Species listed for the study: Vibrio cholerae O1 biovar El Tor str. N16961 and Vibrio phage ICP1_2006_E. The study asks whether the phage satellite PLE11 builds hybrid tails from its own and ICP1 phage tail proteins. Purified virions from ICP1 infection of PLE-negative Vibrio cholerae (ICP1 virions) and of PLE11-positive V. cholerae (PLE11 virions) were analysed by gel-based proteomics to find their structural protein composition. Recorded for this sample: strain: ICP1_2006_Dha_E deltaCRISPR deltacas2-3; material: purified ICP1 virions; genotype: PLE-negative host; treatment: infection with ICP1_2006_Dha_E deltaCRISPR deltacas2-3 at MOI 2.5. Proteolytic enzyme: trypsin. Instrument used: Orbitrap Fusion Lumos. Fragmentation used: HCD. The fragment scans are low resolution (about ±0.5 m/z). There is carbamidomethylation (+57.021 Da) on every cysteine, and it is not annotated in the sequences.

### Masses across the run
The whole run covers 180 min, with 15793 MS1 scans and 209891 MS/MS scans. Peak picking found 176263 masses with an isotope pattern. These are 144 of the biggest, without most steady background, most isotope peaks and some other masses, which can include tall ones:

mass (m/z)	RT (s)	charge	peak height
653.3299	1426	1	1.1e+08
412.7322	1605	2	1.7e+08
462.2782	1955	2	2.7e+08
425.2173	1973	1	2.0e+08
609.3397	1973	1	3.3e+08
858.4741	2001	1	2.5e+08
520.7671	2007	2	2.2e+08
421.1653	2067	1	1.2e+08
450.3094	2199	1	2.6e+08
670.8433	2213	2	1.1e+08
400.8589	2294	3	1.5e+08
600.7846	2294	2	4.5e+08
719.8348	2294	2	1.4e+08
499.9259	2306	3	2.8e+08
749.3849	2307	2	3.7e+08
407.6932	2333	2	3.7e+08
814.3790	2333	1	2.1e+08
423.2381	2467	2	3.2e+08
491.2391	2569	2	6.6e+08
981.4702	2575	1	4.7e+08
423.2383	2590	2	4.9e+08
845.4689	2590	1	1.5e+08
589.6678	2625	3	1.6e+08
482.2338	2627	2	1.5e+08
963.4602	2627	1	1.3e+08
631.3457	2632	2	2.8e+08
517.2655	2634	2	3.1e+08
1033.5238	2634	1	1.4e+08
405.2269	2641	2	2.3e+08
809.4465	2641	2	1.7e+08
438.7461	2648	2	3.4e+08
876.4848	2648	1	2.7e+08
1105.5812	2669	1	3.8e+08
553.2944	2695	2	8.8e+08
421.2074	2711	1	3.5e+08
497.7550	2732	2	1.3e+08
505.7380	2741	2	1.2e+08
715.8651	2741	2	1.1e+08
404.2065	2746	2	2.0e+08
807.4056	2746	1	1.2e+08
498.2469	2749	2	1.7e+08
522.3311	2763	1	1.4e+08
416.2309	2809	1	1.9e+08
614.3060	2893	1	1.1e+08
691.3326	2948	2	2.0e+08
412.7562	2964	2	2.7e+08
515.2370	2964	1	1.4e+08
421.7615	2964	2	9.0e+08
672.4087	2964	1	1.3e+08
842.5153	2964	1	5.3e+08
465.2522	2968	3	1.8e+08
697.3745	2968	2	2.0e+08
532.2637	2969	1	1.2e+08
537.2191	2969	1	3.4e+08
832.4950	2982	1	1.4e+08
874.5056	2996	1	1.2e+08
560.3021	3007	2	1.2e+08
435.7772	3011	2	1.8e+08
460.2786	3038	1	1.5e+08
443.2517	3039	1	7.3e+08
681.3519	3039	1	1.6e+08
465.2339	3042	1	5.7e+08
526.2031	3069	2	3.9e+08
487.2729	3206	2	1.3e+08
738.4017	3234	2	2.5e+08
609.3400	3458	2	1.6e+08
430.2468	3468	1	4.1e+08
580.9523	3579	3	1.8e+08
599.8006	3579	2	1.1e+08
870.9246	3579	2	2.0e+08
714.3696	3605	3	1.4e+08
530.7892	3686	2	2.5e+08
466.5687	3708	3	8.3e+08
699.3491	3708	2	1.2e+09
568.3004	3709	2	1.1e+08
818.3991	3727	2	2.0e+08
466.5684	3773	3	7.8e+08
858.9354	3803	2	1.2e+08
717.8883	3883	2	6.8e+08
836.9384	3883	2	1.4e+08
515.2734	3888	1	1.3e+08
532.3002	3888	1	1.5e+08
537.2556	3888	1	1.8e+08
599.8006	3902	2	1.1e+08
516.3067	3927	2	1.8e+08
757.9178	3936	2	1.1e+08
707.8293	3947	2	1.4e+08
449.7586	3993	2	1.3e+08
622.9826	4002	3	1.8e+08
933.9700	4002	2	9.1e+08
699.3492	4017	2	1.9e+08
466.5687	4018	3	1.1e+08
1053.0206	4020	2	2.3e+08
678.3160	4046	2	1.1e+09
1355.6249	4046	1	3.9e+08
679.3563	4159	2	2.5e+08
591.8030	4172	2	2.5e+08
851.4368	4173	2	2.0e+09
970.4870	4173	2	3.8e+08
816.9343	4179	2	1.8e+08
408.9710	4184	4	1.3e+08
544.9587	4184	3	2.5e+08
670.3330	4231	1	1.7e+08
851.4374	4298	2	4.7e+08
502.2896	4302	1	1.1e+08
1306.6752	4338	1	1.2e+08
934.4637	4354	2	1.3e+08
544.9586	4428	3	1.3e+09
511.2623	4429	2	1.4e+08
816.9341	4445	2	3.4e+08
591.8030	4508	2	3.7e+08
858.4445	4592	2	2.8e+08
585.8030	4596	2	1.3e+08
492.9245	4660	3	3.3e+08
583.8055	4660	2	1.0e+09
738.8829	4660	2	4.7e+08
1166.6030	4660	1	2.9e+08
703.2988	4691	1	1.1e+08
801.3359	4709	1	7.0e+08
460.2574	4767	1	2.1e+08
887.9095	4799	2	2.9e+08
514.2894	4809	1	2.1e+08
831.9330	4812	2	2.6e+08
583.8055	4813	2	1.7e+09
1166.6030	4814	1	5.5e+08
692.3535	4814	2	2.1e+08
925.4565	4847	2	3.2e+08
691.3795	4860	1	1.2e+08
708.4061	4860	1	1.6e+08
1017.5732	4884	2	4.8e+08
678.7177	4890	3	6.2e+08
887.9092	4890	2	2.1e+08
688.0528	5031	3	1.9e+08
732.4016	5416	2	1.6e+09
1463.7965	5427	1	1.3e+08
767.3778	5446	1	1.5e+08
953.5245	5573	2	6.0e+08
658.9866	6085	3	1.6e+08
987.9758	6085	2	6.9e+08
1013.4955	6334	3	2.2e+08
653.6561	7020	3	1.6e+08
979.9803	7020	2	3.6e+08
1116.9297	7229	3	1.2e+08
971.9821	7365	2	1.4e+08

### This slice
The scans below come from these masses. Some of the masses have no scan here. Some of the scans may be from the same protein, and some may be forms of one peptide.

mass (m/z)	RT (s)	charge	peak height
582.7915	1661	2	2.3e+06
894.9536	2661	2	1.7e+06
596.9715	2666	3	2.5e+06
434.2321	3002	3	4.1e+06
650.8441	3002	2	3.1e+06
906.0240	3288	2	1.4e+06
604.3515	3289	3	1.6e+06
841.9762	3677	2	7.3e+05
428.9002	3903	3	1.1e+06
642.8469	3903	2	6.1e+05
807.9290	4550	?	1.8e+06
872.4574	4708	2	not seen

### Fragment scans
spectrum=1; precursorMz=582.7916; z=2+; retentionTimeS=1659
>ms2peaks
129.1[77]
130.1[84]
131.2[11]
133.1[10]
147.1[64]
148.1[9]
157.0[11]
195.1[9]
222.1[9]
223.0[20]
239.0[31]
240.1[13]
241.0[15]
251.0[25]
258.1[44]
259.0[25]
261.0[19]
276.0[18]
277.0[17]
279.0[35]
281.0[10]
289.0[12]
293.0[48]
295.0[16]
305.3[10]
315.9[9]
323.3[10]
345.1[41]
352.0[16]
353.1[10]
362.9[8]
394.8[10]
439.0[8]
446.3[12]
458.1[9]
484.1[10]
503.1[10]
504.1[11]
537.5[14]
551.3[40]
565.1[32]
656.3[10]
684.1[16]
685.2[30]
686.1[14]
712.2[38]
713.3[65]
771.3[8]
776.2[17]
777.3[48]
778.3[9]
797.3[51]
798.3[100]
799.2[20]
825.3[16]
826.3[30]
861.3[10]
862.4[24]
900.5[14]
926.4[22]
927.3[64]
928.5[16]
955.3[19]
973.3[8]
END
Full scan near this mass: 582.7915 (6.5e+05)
Hits:
#1 M(ox)REAASGGLEK (99%)
Protein: Uncharacterized protein ORF79 (ORF79, F1D1A1, Vibrio phage ICP1)
Assignments: 147.1 y1; 446.3 y4; 503.1 y5; 861.3 y9; 504.1 b4; 776.2 b8; 129.1 y1-18; 276.0 y2 or a2

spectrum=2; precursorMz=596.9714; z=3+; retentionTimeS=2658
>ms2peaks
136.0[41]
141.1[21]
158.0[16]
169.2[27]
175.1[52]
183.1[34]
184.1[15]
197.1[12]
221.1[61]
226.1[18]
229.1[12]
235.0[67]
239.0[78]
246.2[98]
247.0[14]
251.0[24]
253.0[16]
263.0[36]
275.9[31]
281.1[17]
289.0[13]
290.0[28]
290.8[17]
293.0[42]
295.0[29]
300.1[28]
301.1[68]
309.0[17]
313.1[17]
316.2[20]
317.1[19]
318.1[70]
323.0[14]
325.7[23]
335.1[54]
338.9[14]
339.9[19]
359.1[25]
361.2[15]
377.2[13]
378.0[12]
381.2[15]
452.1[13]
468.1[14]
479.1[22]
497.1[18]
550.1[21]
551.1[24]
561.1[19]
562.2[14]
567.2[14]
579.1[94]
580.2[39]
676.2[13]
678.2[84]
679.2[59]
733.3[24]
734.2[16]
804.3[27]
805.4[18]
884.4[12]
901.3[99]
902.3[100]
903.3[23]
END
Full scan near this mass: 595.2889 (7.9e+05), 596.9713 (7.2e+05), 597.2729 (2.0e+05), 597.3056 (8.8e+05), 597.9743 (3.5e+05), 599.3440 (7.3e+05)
Hits:
#1 VPTHDQPIPAGSVEDAR (99%)
Protein: Uncharacterized protein ORF79 (ORF79, F1D1A1, Vibrio phage ICP1)
Assignments: 175.1 y1; 246.2 y2; 361.2 y3; 295.0 y5^2; 676.2 y6; 733.3 y7; 804.3 y8; 901.3 y9; 197.1 b2; 550.1 b5; 678.2 b6; 158.0 y1-17; 229.1 y2-17; 884.4 y9-17

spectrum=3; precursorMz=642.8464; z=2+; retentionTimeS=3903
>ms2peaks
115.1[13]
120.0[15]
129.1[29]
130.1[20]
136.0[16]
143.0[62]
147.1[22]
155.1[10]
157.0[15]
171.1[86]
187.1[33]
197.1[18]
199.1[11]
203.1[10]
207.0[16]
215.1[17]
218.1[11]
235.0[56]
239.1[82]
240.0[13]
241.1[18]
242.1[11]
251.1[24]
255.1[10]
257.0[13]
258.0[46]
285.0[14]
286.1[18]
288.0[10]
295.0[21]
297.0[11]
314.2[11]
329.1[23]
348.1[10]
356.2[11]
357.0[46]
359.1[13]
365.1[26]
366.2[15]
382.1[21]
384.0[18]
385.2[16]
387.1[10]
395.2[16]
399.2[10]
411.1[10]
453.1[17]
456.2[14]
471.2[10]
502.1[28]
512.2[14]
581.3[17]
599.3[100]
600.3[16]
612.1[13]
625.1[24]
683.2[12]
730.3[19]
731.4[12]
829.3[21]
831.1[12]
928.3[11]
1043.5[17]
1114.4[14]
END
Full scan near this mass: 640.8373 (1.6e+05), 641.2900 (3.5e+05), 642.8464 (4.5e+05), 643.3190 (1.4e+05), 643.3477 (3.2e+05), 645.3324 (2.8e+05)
Hits:
#1 VAADVVMPHFAK (99%)
Protein: Uncharacterized protein ORF79 (ORF79, F1D1A1, Vibrio phage ICP1)
Assignments: 147.1 y1; 218.1 y2; 365.1 y3; 502.1 y4; 599.3 y5; 730.3 y6; 829.3 y7; 928.3 y8; 1043.5 y9; 1114.4 y10; 171.1 b2; 357.0 b4; 456.2 b5; 129.1 y1-18; 348.1 y3-17; 581.3 y5-18; 143.0 a2; 329.1 a4; 120.0 immonium F; 600.3 y5 iso1

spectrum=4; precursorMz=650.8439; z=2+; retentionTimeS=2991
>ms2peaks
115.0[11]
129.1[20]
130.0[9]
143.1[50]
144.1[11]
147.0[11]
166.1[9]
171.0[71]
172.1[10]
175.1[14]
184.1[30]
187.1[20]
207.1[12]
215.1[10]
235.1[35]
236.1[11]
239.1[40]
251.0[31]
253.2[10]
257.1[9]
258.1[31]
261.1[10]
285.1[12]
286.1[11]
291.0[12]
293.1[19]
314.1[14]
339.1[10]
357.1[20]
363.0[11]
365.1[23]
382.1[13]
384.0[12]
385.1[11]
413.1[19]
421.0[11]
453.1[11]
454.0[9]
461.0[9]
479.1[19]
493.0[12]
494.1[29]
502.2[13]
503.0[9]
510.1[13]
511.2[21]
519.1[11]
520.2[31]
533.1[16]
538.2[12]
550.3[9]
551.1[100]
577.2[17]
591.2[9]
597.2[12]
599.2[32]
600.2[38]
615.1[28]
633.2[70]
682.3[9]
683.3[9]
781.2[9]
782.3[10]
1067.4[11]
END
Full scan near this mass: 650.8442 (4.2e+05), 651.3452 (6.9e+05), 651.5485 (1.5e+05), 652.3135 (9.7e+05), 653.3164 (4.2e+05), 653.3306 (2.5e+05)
Compared with scan 3, this peptide measures about 15.99 Da heavier. Recurring here: scan 3's b2, b4, y1, y3, y4 and y5.
Hits:
#1 VAADVVM(ox)PHFAK (98%)
Protein: Uncharacterized protein ORF79 (ORF79, F1D1A1, Vibrio phage ICP1)
Assignments: 147.0 y1; 365.1 y3; 502.2 y4; 599.2 y5; 171.0 b2; 357.1 b4; 129.1 y1-18; 339.1 b4-18; 143.1 a2

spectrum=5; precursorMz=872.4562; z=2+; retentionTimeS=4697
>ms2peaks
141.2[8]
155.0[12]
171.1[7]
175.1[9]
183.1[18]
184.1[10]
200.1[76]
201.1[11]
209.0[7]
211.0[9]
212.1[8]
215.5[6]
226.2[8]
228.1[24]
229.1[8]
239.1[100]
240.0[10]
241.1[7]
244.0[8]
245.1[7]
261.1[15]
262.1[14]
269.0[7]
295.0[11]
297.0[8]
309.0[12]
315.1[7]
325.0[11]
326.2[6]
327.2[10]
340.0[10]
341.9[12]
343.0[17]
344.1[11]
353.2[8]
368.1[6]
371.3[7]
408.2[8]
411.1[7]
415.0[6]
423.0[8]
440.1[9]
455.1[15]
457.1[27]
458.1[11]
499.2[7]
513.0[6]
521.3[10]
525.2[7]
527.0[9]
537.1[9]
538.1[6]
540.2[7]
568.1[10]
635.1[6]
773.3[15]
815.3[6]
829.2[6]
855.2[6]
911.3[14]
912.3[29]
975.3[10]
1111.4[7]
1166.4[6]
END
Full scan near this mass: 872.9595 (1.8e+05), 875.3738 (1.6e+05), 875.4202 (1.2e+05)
Hits:
#1 NINDIAKPIEDLM(ox)NK (99%)
Protein: Uncharacterized protein ORF79 (ORF79, F1D1A1, Vibrio phage ICP1)
Assignments: 261.1 y2; 408.2 y3; 521.3 y4; 975.3 y8; 815.3 y14^2; 228.1 b2; 341.9 b3; 457.1 b4; 244.0 y2-17; 211.0 b2-17; 325.0 b3-17; 440.1 b4-17; 200.1 a2; 458.1 b4 iso1

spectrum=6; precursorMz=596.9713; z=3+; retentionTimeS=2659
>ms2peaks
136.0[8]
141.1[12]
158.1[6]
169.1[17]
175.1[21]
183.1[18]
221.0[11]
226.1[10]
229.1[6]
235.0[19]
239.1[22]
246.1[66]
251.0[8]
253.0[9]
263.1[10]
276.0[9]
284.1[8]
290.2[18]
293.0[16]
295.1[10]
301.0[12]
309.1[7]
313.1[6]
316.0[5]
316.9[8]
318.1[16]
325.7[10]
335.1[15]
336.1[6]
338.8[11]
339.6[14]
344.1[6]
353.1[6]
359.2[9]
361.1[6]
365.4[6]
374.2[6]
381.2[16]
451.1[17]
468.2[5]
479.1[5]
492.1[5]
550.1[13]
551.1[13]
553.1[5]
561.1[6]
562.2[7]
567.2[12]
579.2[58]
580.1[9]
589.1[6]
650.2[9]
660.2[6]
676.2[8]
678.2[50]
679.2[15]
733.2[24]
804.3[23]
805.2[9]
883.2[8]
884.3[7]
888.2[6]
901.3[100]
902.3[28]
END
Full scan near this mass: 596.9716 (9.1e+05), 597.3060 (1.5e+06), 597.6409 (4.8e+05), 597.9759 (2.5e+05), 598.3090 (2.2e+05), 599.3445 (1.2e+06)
The same precursor as scan 2 and at about the same time. Recurring here: that scan's y1, y2, y3, y5^2, y6, y7, y8 and y9.
Hits:
#1 VPTHDQPIPAGSVEDAR (99%)
Protein: Uncharacterized protein ORF79 (ORF79, F1D1A1, Vibrio phage ICP1)
Assignments: 175.1 y1; 246.1 y2; 361.1 y3; 589.1 y5; 295.1 y5^2; 676.2 y6; 338.8 y6^2; 733.2 y7; 804.3 y8; 901.3 y9; 451.1 y9^2; 550.1 b5; 678.2 b6; 339.6 b6^2; 229.1 y2-17; 344.1 y3-17; 660.2 b6-18; 169.1 a2; 650.2 b13^2 or a6; 679.2 b6 iso1; 805.2 y8 iso1; 902.3 y9 iso1

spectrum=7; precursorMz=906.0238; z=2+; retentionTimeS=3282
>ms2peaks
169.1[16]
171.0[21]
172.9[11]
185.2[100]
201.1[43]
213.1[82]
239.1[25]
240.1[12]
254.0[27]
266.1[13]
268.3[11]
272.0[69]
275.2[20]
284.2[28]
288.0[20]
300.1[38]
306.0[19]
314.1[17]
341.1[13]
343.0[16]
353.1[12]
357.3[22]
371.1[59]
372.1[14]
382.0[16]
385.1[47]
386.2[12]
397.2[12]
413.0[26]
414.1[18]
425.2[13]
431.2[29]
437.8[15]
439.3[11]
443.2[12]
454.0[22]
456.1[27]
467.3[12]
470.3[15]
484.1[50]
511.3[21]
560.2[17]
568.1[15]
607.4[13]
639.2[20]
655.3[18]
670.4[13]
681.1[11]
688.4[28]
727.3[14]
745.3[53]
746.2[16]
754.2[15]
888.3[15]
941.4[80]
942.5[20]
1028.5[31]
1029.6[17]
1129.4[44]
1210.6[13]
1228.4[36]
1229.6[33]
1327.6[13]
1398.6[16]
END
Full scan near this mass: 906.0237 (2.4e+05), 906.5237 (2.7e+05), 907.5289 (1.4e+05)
Hits:
#1 VIAEAVVTSPVGQEGVKK (99%)
Protein: Uncharacterized protein ORF79 (ORF79, F1D1A1, Vibrio phage ICP1)
Assignments: 275.2 y2; 431.2 y4; 560.2 y5; 688.4 y6; 745.3 y7; 941.4 y9; 1028.5 y10; 1129.4 y11; 1228.4 y12; 1327.6 y13; 1398.6 y14; 213.1 b2; 284.2 b3; 413.0 b4; 484.1 b5; 727.3 y7-18; 1210.6 y12-18; 266.1 b3-18; 185.2 a2; 385.1 a4; 456.1 a5; 746.2 y7 iso1; 942.5 y9 iso1; 1029.6 y10 iso1; 1229.6 y12 iso1

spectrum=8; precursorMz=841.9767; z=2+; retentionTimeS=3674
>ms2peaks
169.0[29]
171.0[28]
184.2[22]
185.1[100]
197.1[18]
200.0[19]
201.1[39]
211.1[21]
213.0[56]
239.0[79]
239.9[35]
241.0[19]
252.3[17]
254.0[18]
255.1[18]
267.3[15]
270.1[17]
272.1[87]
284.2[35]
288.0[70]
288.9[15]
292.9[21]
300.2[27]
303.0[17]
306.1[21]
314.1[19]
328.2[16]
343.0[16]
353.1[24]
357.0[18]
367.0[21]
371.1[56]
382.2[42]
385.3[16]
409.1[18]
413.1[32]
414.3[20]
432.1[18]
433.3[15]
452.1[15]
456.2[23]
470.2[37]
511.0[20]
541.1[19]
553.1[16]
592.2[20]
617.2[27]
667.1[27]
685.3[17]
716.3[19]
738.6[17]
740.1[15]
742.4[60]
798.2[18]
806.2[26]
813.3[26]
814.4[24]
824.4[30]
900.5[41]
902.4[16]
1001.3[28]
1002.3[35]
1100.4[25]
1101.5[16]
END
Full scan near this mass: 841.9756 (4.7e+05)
Against scan 7, the neutral mass is about 128.09 Da lighter. Recurring here: scan 7's b2, b3 and b4. Shifted by that mass: scan 7's y4 to 303.0 (y3 here), y5 to 432.1 (y4 here), y7 to 617.2 (y6 here), y9 to 813.3 (y8 here), y10 to 900.5 (y9 here).
Hits:
#1 VIAEAVVTSPVGQEGVK (99%)
Protein: Uncharacterized protein ORF79 (ORF79, F1D1A1, Vibrio phage ICP1)
Assignments: 303.0 y3; 432.1 y4; 617.2 y6; 716.3 y7; 813.3 y8; 900.5 y9; 1001.3 y10; 1100.4 y11; 213.0 b2; 284.2 b3; 413.1 b4; 185.1 a2; 456.2 a5; 1101.5 y11 iso1

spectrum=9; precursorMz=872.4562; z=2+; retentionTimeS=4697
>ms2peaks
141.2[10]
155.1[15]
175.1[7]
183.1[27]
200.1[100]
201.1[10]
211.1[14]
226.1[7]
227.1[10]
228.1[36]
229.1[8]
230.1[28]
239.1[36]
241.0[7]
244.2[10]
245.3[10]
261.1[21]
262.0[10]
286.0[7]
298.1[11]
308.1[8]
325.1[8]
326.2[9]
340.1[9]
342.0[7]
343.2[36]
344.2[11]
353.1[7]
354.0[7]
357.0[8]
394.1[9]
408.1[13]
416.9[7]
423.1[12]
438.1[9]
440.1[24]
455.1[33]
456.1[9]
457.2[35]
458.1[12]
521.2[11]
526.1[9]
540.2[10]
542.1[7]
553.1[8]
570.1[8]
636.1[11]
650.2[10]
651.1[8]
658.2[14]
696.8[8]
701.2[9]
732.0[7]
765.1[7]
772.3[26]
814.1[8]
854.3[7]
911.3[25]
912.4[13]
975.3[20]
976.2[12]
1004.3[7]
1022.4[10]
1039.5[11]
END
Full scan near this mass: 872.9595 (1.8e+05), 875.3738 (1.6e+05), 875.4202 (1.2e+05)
The same precursor as scan 5 and at about the same time. Recurring here: scan 5's b2, b3, b4, y2, y3, y4 and y8.
Hits:
#1 NINDIAKPIEDLM(ox)NK (98%)
Protein: Uncharacterized protein ORF79 (ORF79, F1D1A1, Vibrio phage ICP1)
Assignments: 261.1 y2; 408.1 y3; 521.2 y4; 636.1 y5; 765.1 y6; 975.3 y8; 228.1 b2; 342.0 b3; 457.2 b4; 570.1 b5; 211.1 b2-17; 325.1 b3-17; 440.1 b4-17; 553.1 b5-17; 200.1 a2; 542.1 a5; 458.1 b4 iso1; 976.2 y8 iso1

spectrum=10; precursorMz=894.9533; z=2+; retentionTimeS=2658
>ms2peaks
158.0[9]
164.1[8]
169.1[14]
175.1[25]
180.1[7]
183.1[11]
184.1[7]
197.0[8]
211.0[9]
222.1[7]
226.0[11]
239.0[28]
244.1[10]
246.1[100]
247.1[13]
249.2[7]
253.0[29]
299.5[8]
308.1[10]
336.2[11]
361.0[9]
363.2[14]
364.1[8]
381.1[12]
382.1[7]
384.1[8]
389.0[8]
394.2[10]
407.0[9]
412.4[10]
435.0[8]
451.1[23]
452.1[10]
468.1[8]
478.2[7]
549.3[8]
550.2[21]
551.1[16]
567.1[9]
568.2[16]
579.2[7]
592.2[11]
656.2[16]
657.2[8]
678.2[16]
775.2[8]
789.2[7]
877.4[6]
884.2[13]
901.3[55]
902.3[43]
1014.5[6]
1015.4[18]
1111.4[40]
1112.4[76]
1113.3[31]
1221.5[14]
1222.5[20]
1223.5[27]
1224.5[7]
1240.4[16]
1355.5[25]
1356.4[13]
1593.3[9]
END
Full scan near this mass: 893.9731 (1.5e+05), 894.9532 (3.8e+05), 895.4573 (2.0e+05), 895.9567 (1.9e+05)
Same neutral mass as scan 6, in a different charge state and at about the same time. Shared peaks include scan 6's b5, b6, y1, y2, y3, y9 and y9^2.
Hits:
#1 VPTHDQPIPAGSVEDAR (99%)
Protein: Uncharacterized protein ORF79 (ORF79, F1D1A1, Vibrio phage ICP1)
Assignments: 175.1 y1; 246.1 y2; 361.0 y3; 901.3 y9; 451.1 y9^2; 1014.5 y10; 1111.4 y11; 197.0 b2; 435.0 b4; 550.2 b5; 678.2 b6; 775.2 b7; 158.0 y1-17; 1221.5 y12-18; 1222.5 y12-17; 180.1 b2-17; 169.1 a2

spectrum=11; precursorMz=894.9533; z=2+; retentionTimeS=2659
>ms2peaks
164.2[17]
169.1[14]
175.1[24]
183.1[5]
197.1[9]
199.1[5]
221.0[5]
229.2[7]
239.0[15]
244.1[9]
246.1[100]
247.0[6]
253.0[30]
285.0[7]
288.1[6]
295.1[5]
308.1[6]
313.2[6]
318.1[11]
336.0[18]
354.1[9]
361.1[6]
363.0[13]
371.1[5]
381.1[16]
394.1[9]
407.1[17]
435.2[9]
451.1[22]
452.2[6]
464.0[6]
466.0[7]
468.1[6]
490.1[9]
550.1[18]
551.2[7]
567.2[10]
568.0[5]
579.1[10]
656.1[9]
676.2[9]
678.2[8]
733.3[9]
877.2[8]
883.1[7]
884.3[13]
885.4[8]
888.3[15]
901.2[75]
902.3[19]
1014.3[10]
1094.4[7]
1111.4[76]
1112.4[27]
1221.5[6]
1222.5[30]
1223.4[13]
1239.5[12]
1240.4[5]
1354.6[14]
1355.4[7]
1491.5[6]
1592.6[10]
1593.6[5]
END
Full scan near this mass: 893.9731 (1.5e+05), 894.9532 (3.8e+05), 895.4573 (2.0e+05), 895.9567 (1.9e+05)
Same precursor as scan 10 and at about the same time. The peaks in common include scan 10's b6, y1, y2, y3, y9, y9^2, y10 and y11.
Hits:
#1 VPTHDQPIPAGSVEDAR (99%)
Protein: Uncharacterized protein ORF79 (ORF79, F1D1A1, Vibrio phage ICP1)
Assignments: 175.1 y1; 246.1 y2; 361.1 y3; 490.1 y4; 676.2 y6; 733.3 y7; 901.2 y9; 451.1 y9^2; 1014.3 y10; 1111.4 y11; 1239.5 y12; 1354.6 y13; 1491.5 y14; 1592.6 y15; 197.1 b2; 435.2 b4; 550.1 b5; 678.2 b6; 888.3 b8; 883.1 y9-18; 884.3 y9-17; 1094.4 y11-17; 1221.5 y12-18; 1222.5 y12-17; 169.1 a2; 407.1 a4; 551.2 b5 iso1; 885.4 y9-17 iso1; 902.3 y9 iso1; 1112.4 y11 iso1; 1223.4 y12-17 iso1; 1240.4 y12 iso1; 1355.4 y13 iso1; 1593.6 y15 iso1

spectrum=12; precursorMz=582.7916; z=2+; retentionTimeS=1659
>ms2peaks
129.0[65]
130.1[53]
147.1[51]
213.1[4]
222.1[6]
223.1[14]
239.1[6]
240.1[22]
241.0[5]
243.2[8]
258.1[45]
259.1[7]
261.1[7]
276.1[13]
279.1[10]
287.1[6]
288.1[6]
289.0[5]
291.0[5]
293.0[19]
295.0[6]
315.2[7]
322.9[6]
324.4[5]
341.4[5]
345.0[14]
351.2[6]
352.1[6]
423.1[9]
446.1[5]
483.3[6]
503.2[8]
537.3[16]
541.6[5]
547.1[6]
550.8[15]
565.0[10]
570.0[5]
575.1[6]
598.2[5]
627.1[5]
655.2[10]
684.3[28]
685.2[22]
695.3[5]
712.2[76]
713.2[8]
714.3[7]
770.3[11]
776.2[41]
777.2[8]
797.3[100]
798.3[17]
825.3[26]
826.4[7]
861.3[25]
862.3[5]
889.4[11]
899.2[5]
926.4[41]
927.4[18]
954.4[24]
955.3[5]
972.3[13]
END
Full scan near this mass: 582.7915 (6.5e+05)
The same precursor as scan 1 and at about the same time. The peaks in common include that scan's b8, y1, y4, y5 and y9.
Hits:
#1 M(ox)REAASGGLEK (99%)
Protein: Uncharacterized protein ORF79 (ORF79, F1D1A1, Vibrio phage ICP1)
Assignments: 147.1 y1; 446.1 y4; 503.2 y5; 861.3 y9; 575.1 b5; 776.2 b8; 889.4 b9; 129.0 y1-18; 258.1 y2-18; 243.2 y5-18^2; 287.1 b2-17; 276.1 y2 or a2; 777.2 b8 iso1; 862.3 y9 iso1

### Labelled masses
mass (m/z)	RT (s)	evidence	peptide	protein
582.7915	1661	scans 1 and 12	M(ox)REAASGGLEK	ORF79
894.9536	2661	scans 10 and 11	VPTHDQPIPAGSVEDAR	ORF79
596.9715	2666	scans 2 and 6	VPTHDQPIPAGSVEDAR	ORF79
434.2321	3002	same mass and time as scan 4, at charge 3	VAADVVM(ox)PHFAK	ORF79
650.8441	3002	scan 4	VAADVVM(ox)PHFAK	ORF79
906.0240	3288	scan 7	VIAEAVVTSPVGQEGVKK	ORF79
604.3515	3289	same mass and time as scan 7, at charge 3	VIAEAVVTSPVGQEGVKK	ORF79
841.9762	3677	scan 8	VIAEAVVTSPVGQEGVK	ORF79
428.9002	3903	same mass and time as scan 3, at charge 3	VAADVVMPHFAK	ORF79
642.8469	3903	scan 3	VAADVVMPHFAK	ORF79
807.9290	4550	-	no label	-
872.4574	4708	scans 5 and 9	NINDIAKPIEDLM(ox)NK	ORF79

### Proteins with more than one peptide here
- Scans 1, 2, 3, 4, 5, 6, 7, 8, 9, 10, 11 and 12: 6 peptides of Uncharacterized protein ORF79 (ORF79, F1D1A1, Vibrio phage ICP1). These scans cover residues 35-46, 48-58, 222-236, 246-262 and 300-317 of its 325 residues.